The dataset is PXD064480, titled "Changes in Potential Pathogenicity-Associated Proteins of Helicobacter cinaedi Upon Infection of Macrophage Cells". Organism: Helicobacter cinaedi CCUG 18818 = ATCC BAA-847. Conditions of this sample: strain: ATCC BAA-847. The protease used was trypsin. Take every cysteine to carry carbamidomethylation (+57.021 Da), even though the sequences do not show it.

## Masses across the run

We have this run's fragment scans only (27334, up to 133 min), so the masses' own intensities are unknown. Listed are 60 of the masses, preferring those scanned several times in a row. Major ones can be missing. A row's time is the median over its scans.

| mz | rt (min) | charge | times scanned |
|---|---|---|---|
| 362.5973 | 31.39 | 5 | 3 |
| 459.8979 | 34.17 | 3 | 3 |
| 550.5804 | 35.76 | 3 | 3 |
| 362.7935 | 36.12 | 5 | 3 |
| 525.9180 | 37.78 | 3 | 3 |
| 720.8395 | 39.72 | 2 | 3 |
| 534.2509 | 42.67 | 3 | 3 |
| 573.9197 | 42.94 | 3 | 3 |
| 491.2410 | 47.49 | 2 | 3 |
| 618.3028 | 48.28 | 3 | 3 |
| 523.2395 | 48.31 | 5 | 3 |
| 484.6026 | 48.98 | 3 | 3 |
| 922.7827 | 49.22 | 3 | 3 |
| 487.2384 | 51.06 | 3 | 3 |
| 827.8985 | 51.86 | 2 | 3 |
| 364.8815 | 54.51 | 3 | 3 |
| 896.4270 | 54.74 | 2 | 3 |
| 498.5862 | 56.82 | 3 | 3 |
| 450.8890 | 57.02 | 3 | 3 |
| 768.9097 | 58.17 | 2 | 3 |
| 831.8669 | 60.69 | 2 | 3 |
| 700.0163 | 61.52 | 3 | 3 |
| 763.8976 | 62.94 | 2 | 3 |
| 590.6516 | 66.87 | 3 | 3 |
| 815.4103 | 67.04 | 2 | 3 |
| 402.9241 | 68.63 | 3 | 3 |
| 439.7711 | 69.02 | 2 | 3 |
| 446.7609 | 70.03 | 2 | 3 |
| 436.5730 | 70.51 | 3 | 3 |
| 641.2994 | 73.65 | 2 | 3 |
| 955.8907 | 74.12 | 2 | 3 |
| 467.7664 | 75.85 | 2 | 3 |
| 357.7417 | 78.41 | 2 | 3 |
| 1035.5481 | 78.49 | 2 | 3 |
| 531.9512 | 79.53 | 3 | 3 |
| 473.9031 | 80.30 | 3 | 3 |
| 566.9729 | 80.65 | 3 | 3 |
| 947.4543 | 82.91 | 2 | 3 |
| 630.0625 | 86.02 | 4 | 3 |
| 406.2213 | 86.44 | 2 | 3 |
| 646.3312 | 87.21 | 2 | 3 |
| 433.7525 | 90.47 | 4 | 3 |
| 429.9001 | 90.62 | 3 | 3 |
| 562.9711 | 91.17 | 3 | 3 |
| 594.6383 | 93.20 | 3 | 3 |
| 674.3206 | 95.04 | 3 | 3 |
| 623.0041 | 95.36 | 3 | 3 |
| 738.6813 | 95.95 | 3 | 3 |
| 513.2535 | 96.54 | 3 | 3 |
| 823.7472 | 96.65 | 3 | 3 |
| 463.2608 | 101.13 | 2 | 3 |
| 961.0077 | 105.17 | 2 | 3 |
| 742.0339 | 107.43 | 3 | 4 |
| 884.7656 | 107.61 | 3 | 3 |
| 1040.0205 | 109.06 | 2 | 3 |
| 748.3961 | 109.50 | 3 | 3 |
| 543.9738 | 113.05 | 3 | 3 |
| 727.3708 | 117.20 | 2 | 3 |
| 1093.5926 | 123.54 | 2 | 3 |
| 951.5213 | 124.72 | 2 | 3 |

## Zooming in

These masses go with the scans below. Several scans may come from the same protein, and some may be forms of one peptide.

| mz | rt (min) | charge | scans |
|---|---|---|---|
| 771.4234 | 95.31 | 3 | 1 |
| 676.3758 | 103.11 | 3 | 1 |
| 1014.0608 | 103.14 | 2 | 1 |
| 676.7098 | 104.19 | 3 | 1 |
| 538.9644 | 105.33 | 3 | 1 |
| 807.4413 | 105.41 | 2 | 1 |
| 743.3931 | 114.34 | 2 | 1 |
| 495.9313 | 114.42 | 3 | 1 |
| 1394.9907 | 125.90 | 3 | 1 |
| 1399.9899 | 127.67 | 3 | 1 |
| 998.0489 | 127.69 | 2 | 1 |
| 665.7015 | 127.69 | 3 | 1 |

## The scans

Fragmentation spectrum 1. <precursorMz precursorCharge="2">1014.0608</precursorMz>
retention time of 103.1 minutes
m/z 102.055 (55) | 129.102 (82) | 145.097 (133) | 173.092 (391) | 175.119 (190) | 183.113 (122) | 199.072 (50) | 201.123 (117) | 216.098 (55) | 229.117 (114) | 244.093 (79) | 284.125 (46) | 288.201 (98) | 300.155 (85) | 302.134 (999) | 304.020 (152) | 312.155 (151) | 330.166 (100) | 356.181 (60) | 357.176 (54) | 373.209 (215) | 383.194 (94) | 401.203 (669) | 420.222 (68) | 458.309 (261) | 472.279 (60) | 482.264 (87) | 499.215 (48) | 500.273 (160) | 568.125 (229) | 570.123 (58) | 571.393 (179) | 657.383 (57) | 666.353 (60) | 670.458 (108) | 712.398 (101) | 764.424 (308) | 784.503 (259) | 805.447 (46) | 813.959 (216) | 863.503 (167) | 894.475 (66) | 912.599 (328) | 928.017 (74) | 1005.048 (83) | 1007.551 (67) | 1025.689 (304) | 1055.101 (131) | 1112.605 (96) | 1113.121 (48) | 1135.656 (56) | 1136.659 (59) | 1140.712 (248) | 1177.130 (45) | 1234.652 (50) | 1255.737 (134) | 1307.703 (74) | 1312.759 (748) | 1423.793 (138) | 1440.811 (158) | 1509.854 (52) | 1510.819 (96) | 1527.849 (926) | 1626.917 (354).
Peak annotations: y1 = 175.119, y2 = 288.201, y4 = 458.309, y5 = 571.393, y6 = 670.458, y7 = 784.503, y8 = 912.599, y9 = 1025.689, y10 = 1140.712, y11 = 1255.737, y12 = 1312.759, y13 = 1440.811, y14 = 1527.849, y14 2+ = 764.424, y15 = 1626.917, y15 2+ = 813.959, y16 2+ = 863.503, y17 2+ = 928.017, b2 = 173.092, b3 = 302.134, b4 = 401.203, b5 = 500.273, y13-NH3 = 1423.793, y13-NH3 2+ = 712.398, y14-NH3 = 1510.819, y15-NH3 2+ = 805.447, b3-H2O = 284.125, b4-H2O = 383.194, b5-H2O = 482.264, a2 = 145.097, a4 = 373.209, a5 = 472.279, p-H2O 2+ = 1005.048, int. EV-CO = 201.123, int. SQ = 216.098, int. EV = 229.117, int. AEV = 300.155, imm(E) = 102.055
ID: TAEVVSQGDDIKNVIGIIR
Assignment confidence: 99%

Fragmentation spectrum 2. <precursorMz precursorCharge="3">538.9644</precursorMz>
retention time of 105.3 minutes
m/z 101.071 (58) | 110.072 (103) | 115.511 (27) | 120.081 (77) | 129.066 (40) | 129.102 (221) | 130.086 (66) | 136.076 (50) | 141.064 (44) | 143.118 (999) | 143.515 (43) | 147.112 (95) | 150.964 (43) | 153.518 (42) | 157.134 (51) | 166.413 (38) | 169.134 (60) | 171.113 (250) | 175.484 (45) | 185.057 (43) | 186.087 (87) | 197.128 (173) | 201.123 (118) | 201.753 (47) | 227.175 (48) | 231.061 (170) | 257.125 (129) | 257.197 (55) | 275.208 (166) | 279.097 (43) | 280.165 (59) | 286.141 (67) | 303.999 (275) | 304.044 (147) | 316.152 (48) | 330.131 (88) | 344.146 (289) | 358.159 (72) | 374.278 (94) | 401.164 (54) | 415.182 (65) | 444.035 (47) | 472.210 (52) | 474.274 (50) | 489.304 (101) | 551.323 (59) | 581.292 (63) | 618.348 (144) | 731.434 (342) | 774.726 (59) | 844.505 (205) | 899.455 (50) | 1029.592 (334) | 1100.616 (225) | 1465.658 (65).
Peak annotations: y1 = 147.112, y2 = 275.208, y3 = 374.278, y4 = 489.304, y5 = 618.348, y6 = 731.434, y7 = 844.505, y9 = 1029.592, y10 = 1100.616, b2 = 171.113, b3 = 286.141, b4 = 401.164, y1-H2O = 129.102, y1-NH3 = 130.086, y2-H2O = 257.197, a2 = 143.118, int. AG = 129.066, int. GQ = 186.087, int. IL = 227.175, int. DD = 231.061, int. AGQ = 257.125, int. VDD = 330.131, int. DDI = 344.146, int. LED = 358.159, int. DDIA = 415.182, imm(Q) = 101.071
ID: AVDDIAGQILEDVKK isolated at M+1
Assignment confidence: 99%

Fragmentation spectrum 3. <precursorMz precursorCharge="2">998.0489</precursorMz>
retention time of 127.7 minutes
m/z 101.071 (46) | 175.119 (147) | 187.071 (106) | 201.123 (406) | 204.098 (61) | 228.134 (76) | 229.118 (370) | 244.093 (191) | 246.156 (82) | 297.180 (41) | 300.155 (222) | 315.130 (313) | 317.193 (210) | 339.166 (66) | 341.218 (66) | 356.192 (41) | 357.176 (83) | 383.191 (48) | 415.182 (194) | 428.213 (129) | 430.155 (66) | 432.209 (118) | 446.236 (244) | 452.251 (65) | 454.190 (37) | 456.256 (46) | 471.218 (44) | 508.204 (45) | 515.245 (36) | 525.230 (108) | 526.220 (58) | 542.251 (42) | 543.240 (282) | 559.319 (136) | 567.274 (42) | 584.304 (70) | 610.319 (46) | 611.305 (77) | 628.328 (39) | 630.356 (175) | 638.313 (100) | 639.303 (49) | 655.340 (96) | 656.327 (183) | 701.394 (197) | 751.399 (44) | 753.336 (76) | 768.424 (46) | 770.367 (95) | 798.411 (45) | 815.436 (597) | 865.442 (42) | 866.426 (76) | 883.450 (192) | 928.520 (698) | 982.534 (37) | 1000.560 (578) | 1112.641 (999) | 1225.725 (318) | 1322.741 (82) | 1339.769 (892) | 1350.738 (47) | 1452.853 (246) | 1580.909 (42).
Peak annotations: y1 = 175.119, y2 = 246.156, y3 = 317.193, y4 = 446.236, y5 = 559.319, y6 = 630.356, y7 = 701.394, y8 = 815.436, y9 = 928.520, y11 = 1112.641, y12 = 1225.725, y13 = 1339.769, y14 = 1452.853, y15 = 1580.909, b2 = 229.118, b3 = 300.155, b4 = 415.182, b5 = 543.240, b6 = 656.327, b7 = 770.367, b8 = 883.450, y8-NH3 = 798.411, y10-NH3 = 982.534, y13-NH3 = 1322.741, b5-H2O = 525.230, b6-H2O = 638.313, b6-NH3 = 639.303, b7-NH3 = 753.336, b8-H2O = 865.442, b8-NH3 = 866.426, a2 = 201.123, a5 = 515.245, a6 = 628.328, int. AD = 187.071, int. IN = 228.134, int. DQ = 244.093, int. ADQ = 315.130, int. INL = 341.218, int. QIN = 356.192, int. DQI = 357.176, int. IADQ = 428.213, int. DQIN = 471.218, imm(Q) = 101.071
ID: DIADQINLLALNAAIEAAR
Assignment confidence: 99%

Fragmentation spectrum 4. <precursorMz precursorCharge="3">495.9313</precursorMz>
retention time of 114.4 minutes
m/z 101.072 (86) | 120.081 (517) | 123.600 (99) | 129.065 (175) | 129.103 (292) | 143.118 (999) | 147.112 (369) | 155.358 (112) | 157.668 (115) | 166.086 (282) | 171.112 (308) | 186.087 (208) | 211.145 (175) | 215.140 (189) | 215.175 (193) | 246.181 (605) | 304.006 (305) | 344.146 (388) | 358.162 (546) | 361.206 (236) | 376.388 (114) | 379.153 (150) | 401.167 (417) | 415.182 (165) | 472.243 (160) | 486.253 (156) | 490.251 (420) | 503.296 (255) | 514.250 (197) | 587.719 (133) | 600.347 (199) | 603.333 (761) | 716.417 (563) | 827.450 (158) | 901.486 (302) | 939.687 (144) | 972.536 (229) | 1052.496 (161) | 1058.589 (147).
Peak annotations: y1 = 147.112, y2 = 246.181, y3 = 361.206, y4 = 490.251, y5 = 603.333, y6 = 716.417, y9 = 972.536, b2 = 171.112, b4 = 401.167, b5 = 514.250, y1-H2O = 129.103, y4-H2O = 472.243, y7-NH3 = 827.450, a2 = 143.118, a5 = 486.253, int. AG = 129.065, int. GQ = 186.087, int. DDI = 344.146, int. LED = 358.162, int. DDIA = 415.182, imm(Q) = 101.072
ID: AVDDIAGQILEDVK
Assignment confidence: 99%

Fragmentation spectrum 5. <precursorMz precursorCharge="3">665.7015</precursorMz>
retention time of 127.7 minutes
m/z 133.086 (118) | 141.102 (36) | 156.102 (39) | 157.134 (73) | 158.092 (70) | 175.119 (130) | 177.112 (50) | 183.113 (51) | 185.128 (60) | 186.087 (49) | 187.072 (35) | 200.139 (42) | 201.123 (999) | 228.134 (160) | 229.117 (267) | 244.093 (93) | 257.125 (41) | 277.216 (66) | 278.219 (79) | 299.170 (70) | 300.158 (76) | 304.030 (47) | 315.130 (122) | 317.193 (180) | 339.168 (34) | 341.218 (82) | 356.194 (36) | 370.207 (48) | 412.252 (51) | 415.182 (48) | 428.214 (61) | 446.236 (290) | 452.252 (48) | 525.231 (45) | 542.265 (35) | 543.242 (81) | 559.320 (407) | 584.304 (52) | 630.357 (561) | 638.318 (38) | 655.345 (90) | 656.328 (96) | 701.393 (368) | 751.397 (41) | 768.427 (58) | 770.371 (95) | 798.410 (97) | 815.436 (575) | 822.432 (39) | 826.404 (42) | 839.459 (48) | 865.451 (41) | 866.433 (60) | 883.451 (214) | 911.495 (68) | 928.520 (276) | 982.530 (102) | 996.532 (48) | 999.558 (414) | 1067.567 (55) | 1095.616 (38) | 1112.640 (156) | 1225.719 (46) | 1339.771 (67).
Same neutral mass as scan 3, in a different charge state and at about the same time. Recurring here: that scan's y5, y6, y7, y8, y9, y11, y12 and y13.
Peak annotations: y1 = 175.119, y3 = 317.193, y4 = 446.236, y5 = 559.320, y6 = 630.357, y7 = 701.393, y8 = 815.436, y9 = 928.520, y10 = 999.558, y11 = 1112.640, y12 = 1225.719, y13 = 1339.771, b2 = 229.117, b3 = 300.158, b4 = 415.182, b5 = 543.242, b6 = 656.328, b7 = 770.371, b8 = 883.451, b9 = 996.532, b10 = 1067.567, y1-NH3 = 158.092, y8-NH3 = 798.410, y9-NH3 = 911.495, y10-NH3 = 982.530, y11-NH3 = 1095.616, y16-H2O 2+ = 839.459, b5-H2O = 525.231, b6-H2O = 638.318, b8-NH3 = 866.433, a2 = 201.123, int. IA-CO = 157.134, int. IA = 185.128, int. NA = 186.087, int. AD = 187.072, int. IN-CO = 200.139, int. IN = 228.134, int. DQ = 244.093, int. NAA = 257.125, int. ALN = 299.170, int. ADQ = 315.130, int. INL = 341.218, int. QIN = 356.194, int. ALNA = 370.207, int. NLLA = 412.252, int. IADQ = 428.214
ID: DIADQINLLALNAAIEAAR
Assignment confidence: 99%

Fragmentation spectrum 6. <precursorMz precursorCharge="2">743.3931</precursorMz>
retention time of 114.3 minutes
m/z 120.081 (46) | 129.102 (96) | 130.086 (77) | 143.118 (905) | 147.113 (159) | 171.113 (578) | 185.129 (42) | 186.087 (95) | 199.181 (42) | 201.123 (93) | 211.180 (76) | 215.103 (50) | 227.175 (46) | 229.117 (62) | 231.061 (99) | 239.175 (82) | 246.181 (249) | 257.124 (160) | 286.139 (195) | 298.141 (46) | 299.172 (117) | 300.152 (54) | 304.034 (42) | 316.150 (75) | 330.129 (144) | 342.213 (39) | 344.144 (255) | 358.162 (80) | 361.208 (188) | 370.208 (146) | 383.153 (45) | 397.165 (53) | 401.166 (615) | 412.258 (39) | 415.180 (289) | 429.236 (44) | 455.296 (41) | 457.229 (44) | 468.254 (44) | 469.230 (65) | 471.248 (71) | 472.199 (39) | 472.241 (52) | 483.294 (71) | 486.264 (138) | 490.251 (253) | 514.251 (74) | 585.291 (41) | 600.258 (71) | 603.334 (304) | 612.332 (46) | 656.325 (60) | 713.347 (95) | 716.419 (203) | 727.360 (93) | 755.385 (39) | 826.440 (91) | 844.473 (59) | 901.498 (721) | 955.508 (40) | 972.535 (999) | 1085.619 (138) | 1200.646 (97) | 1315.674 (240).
The same neutral mass as scan 4, in a different charge state and at about the same time. Recurring here: that scan's b5, y1, y2, y3, y4, y5, y6 and y9.
Peak annotations: y1 = 147.113, y2 = 246.181, y3 = 361.208, y4 = 490.251, y5 = 603.334, y6 = 716.419, y7 = 844.473, y8 = 901.498, y9 = 972.535, y10 = 1085.619, y11 = 1200.646, y12 = 1315.674, b2 = 171.113, b3 = 286.139, b4 = 401.166, b5 = 514.251, b6 = 585.291, y1-H2O = 129.102, y1-NH3 = 130.086, y4-H2O = 472.241, y9-NH3 = 955.508, b4-H2O = 383.153, a2 = 143.118, int. IA = 185.129, int. GQ = 186.087, int. IL-CO = 199.181, int. DI-CO = 201.123, int. VD = 215.103, int. IL = 227.175, int. DI = 229.117, int. DD = 231.061, int. AGQ = 257.124, int. GQI = 299.172, int. DIA = 300.152, int. VDD = 330.129, int. DDI = 344.144, int. LED = 358.162, int. IAGQ = 370.208, int. GQIL = 412.258, int. DDIA = 415.180, int. LEDV = 457.229
ID: AVDDIAGQILEDVK
Assignment confidence: 99%

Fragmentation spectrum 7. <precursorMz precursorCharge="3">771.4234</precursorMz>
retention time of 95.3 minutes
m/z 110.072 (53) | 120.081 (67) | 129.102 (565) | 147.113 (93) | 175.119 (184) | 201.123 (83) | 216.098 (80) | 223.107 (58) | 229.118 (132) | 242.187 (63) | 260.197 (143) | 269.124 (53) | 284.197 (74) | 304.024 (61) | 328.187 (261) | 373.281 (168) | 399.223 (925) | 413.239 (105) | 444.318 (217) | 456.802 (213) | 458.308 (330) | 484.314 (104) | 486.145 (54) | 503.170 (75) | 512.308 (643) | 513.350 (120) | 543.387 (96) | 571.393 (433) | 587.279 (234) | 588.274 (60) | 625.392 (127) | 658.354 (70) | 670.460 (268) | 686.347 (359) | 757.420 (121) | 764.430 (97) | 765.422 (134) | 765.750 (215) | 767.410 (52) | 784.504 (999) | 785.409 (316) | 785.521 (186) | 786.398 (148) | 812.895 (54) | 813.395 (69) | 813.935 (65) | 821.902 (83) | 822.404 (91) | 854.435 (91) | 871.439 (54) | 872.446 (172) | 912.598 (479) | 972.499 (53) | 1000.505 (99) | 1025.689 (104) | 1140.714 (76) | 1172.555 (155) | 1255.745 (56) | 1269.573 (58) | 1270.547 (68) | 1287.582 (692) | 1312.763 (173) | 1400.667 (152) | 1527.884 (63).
Against scan 1, the neutral mass is about 285.14 Da heavier. The peaks in common include scan 1's y6, y7, y8, y9, y10, y11, y12 and y14 2+. Moved by the same mass: scan 1's b3 to 587.279 (b5 here), b4 to 686.347 (b6 here), b5 to 785.409 (b7 here).
Peak annotations: y1 = 175.119, y4 = 458.308, y5 = 571.393, y6 = 670.460, y7 = 784.504, y8 = 912.598, y8 2+ = 456.802, y9 = 1025.689, y9 2+ = 513.350, y10 = 1140.714, y11 = 1255.745, y12 = 1312.763, y14 2+ = 764.430, b5 = 587.279, b6 = 686.347, b7 = 785.409, b8 = 872.446, b9 = 1000.505, b11 = 1172.555, b12 = 1287.582, b13 = 1400.667, b15 2+ = 821.902, b16 2+ = 871.439, b2-NH3 = 269.124, b7-H2O = 767.410, b8-H2O = 854.435, b12-H2O = 1269.573, b12-NH3 = 1270.547, b15-H2O 2+ = 812.895, b15-NH3 2+ = 813.395, a6 = 658.354, a7 = 757.420, p-H2O 3+ = 765.422, p-NH3 3+ = 765.750, int. EV-CO = 201.123, int. SQ = 216.098, int. EV = 229.118, int. IK = 242.187, int. IGI = 284.197, int. EVV = 328.187, int. AEVV = 399.223, b15 2+ iso1 = 822.404
ID: ERTAEVVSQGDDIKNVIGIIR
Assignment confidence: 99%

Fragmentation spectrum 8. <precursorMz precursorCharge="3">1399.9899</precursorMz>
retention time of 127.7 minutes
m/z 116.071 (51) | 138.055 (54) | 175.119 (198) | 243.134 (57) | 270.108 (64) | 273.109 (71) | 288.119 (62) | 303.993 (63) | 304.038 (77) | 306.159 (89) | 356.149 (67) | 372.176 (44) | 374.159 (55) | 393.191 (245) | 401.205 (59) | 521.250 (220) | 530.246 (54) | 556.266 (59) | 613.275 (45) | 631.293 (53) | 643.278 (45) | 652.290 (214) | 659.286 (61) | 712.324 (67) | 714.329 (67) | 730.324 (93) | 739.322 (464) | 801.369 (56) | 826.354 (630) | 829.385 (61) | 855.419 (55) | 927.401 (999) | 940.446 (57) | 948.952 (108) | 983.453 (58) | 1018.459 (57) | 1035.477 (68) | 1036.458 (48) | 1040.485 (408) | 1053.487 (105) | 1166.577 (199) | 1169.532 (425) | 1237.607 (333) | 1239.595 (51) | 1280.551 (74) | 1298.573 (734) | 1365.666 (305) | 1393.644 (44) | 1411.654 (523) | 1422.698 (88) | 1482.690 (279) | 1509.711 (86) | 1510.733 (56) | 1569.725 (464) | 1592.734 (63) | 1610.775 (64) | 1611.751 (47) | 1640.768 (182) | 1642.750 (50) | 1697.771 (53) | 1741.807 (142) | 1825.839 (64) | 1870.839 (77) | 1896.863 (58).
Peak annotations: y1 = 175.119, y2 = 306.159, y3 = 393.191, y4 = 521.250, y5 = 652.290, y6 = 739.322, y7 = 826.354, y8 = 927.401, y9 = 1040.485, y10 = 1169.532, y11 = 1298.573, y12 = 1411.654, y13 = 1482.690, y14 = 1569.725, y15 = 1640.768, y16 = 1741.807, b3 = 288.119, b4 = 401.205, b5 = 530.246, b6 = 659.286, b7 = 730.324, y11-H2O = 1280.551, y12-H2O = 1393.644, y35-H2O 2+ = 1825.839, b3-H2O = 270.108, a6 = 631.293, int. EL = 243.134, int. ELE = 372.176
ID: ASELEEAVSH(+15.99)LAQGSTSQASSLEQTASAIEEITSSMQSMR
Assignment confidence: 99%

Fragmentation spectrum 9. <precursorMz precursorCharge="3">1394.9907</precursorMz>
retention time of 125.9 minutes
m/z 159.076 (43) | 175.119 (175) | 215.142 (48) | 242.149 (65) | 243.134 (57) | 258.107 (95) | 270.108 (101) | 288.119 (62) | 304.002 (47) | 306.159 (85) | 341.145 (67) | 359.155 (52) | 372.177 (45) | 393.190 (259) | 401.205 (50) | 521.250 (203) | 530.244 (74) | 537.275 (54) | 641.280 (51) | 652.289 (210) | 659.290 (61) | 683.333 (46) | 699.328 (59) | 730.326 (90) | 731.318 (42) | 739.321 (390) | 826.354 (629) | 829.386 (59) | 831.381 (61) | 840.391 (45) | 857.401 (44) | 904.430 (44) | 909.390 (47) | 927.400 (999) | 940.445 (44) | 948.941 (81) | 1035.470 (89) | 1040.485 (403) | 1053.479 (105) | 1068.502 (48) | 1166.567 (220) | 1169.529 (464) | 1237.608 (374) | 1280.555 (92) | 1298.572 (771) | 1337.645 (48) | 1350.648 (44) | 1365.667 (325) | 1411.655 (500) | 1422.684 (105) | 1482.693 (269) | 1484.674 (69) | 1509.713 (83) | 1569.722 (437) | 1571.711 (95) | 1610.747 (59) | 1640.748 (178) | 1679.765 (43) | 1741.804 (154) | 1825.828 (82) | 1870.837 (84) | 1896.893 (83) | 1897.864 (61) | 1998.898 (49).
Peak annotations: y1 = 175.119, y2 = 306.159, y3 = 393.190, y4 = 521.250, y5 = 652.289, y6 = 739.321, y7 = 826.354, y8 = 927.400, y9 = 1040.485, y10 = 1169.529, y11 = 1298.572, y12 = 1411.655, y13 = 1482.693, y14 = 1569.722, y15 = 1640.748, y16 = 1741.804, y18 = 1998.898, b2 = 159.076, b3 = 288.119, b4 = 401.205, b5 = 530.244, b6 = 659.290, b7 = 730.326, b8 = 829.386, b10 = 1053.479, b11 = 1166.567, b12 = 1237.608, b13 = 1365.667, b13 2+ = 683.333, b14 = 1422.684, b15 = 1509.713, b16 = 1610.747, b19 = 1896.893, b19 2+ = 948.941, b27 2+ = 1350.648, y8-H2O = 909.390, y11-H2O = 1280.555, b3-H2O = 270.108, b6-H2O = 641.280, b10-H2O = 1035.470, b17-H2O = 1679.765, b17-H2O 2+ = 840.391, b18-H2O 2+ = 904.430, b19-NH3 2+ = 940.445, int. EL = 243.134, int. EQ = 258.107, int. EQT-H2O = 341.145, int. EQT = 359.155, int. ELE = 372.177
ID: ASELEEAVSHLAQGSTSQASSLEQTASAIEEITSSMQSMR isolated at M+1
Assignment confidence: 98%

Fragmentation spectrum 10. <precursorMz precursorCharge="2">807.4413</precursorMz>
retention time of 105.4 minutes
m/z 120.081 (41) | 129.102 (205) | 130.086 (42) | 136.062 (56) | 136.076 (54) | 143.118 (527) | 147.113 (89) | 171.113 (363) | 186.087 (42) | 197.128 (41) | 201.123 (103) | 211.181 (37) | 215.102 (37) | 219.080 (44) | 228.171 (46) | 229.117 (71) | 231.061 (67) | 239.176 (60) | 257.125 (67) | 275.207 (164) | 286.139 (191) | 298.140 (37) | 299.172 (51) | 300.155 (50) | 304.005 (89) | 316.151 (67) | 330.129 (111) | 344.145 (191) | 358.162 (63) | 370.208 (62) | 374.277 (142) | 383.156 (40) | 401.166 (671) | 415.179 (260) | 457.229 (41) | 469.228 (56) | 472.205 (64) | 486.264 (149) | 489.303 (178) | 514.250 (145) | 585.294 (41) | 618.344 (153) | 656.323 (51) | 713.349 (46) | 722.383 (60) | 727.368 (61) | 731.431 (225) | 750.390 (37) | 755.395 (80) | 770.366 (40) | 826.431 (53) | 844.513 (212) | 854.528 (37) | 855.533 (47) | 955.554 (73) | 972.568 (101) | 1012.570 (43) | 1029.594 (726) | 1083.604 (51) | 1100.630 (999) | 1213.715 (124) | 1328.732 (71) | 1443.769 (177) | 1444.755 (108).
Against scan 4, the neutral mass is about 128.10 Da heavier. The peaks in common include that scan's b2, b4, b5 and y1. Moved by the same mass: scan 4's y2 to 374.277 (y3 here), y3 to 489.303 (y4 here), y4 to 618.344 (y5 here), y5 to 731.431 (y6 here), y6 to 844.513 (y7 here).
Peak annotations: y1 = 147.113, y2 = 275.207, y3 = 374.277, y4 = 489.303, y5 = 618.344, y6 = 731.431, y7 = 844.513, y8 = 972.568, y9 = 1029.594, y10 = 1100.630, y11 = 1213.715, y12 = 1328.732, y13 = 1443.769, y13 2+ = 722.383, b2 = 171.113, b3 = 286.139, b4 = 401.166, b5 = 514.250, b8 = 770.366, y1-H2O = 129.102, y1-NH3 = 130.086, y8-NH3 = 955.554, y9-NH3 = 1012.570, y10-NH3 = 1083.604, b4-H2O = 383.156, a2 = 143.118, int. GQ = 186.087, int. DI-CO = 201.123, int. VD = 215.102, int. VK = 228.171, int. DI = 229.117, int. DD = 231.061, int. AGQ = 257.125, int. GQI = 299.172, int. DIA = 300.155, int. VDD = 330.129, int. DDI = 344.145, int. LED = 358.162, int. IAGQ = 370.208, int. DDIA = 415.179, int. LEDV = 457.229
ID: AVDDIAGQILEDVKK
Assignment confidence: 99%

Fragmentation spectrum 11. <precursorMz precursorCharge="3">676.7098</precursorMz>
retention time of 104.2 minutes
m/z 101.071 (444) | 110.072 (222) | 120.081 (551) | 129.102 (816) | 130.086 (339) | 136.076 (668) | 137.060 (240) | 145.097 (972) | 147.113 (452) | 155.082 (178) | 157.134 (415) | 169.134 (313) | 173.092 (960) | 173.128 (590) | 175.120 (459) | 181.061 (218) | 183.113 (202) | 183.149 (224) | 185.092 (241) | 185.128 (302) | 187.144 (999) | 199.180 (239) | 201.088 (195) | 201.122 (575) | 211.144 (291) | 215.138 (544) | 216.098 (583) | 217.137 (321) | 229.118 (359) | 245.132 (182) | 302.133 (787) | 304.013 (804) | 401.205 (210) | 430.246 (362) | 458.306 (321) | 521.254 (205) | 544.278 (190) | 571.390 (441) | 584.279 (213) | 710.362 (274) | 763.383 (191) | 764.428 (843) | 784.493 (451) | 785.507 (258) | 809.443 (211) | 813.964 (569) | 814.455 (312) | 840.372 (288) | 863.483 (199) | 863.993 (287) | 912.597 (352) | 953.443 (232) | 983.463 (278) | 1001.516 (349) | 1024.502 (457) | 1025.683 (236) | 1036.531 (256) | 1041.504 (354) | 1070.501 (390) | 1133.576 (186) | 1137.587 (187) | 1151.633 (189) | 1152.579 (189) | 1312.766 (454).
Peak annotations: y1 = 175.120, y4 = 458.306, y5 = 571.390, y7 = 784.493, y8 = 912.597, y9 = 1025.683, y12 = 1312.766, y14 2+ = 764.428, y15 2+ = 813.964, y16 2+ = 863.483, b2 = 173.092, b3 = 302.133, b4 = 401.205, b2-H2O = 155.082, a2 = 145.097, imm(Q) = 101.071
ID: TAEVVSQGDDIKNVIGIIR isolated at M+1
Assignment confidence: 99%

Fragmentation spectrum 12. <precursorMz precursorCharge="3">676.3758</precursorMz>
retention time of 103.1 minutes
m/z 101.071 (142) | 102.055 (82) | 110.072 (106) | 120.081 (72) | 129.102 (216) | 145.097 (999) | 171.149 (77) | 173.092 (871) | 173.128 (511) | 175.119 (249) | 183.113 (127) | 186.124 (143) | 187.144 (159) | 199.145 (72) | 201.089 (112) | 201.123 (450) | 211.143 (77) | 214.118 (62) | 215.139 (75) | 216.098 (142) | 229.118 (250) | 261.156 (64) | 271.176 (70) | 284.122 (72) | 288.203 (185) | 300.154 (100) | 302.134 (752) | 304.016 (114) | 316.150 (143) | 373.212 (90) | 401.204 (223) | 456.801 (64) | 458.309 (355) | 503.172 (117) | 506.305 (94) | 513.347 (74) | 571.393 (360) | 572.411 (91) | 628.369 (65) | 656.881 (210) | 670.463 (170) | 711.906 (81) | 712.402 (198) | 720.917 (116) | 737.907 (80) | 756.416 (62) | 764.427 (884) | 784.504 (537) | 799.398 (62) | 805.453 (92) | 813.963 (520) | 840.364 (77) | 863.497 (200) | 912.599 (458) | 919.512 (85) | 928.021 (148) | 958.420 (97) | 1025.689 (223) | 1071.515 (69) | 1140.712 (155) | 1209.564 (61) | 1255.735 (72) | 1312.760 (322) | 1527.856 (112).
Same neutral mass as scan 1, in a different charge state and at about the same time. Recurring here: that scan's y10, y11, y12, y14, y14 2+, y15 2+, y16 2+ and y17 2+.
Peak annotations: y1 = 175.119, y2 = 288.203, y4 = 458.309, y5 = 571.393, y6 = 670.463, y7 = 784.504, y8 = 912.599, y8 2+ = 456.801, y9 = 1025.689, y9 2+ = 513.347, y10 = 1140.712, y11 = 1255.735, y11 2+ = 628.369, y12 = 1312.760, y12 2+ = 656.881, y13 2+ = 720.917, y14 = 1527.856, y14 2+ = 764.427, y15 2+ = 813.963, y16 2+ = 863.497, y17 2+ = 928.021, b2 = 173.092, b3 = 302.134, b4 = 401.204, y2-NH3 = 271.176, y13-H2O 2+ = 711.906, y13-NH3 2+ = 712.402, y15-NH3 2+ = 805.453, y17-NH3 2+ = 919.512, b3-H2O = 284.122, a2 = 145.097, int. VV-CO = 171.149, int. NV-CO = 186.124, int. VV = 199.145, int. AE = 201.089, int. EV-CO = 201.123, int. NV = 214.118, int. SQ = 216.098, int. EV = 229.118, int. AEV = 300.154, imm(Q) = 101.071, imm(E) = 102.055
ID: TAEVVSQGDDIKNVIGIIR
Assignment confidence: 99%

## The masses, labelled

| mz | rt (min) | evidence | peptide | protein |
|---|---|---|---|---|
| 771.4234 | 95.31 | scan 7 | ERTAEVVSQGDDIKNVIGIIR | Methyl-accepting chemotaxis protein (A0AAI8QHS2) |
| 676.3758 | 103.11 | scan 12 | TAEVVSQGDDIKNVIGIIR | Methyl-accepting chemotaxis protein (A0AAI8QHS2) |
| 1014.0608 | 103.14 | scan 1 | TAEVVSQGDDIKNVIGIIR | Methyl-accepting chemotaxis protein (A0AAI8QHS2) |
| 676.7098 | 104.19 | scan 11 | TAEVVSQGDDIKNVIGIIR isolated at M+1 | Methyl-accepting chemotaxis protein (A0AAI8QHS2) |
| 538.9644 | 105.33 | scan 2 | AVDDIAGQILEDVKK isolated at M+1 | Methyl-accepting chemotaxis protein (A0AAI8QHS2) |
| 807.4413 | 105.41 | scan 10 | AVDDIAGQILEDVKK | Methyl-accepting chemotaxis protein (A0AAI8QHS2) |
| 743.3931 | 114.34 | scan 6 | AVDDIAGQILEDVK | Methyl-accepting chemotaxis protein (A0AAI8QHS2) |
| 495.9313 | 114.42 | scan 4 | AVDDIAGQILEDVK | Methyl-accepting chemotaxis protein (A0AAI8QHS2) |
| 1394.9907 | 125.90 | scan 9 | ASELEEAVSHLAQGSTSQASSLEQTASAIEEITSSMQSMR isolated at M+1 | Methyl-accepting chemotaxis protein (A0AAI8QHS2) |
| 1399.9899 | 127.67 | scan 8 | ASELEEAVSH(+15.99)LAQGSTSQASSLEQTASAIEEITSSMQSMR | Methyl-accepting chemotaxis protein (A0AAI8QHS2) |
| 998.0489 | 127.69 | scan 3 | DIADQINLLALNAAIEAAR | Methyl-accepting chemotaxis protein (A0AAI8QHS2) |
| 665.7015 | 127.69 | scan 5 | DIADQINLLALNAAIEAAR | Methyl-accepting chemotaxis protein (A0AAI8QHS2) |

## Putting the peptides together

- Scans 1, 2, 3, 4, 5, 6, 7, 8, 9, 10, 11 and 12: 6 peptides of Methyl-accepting chemotaxis protein (HCBAA847_1823, A0AAI8QHS2). These scans cover residues 519-598 and 682-696 of its 699 residues.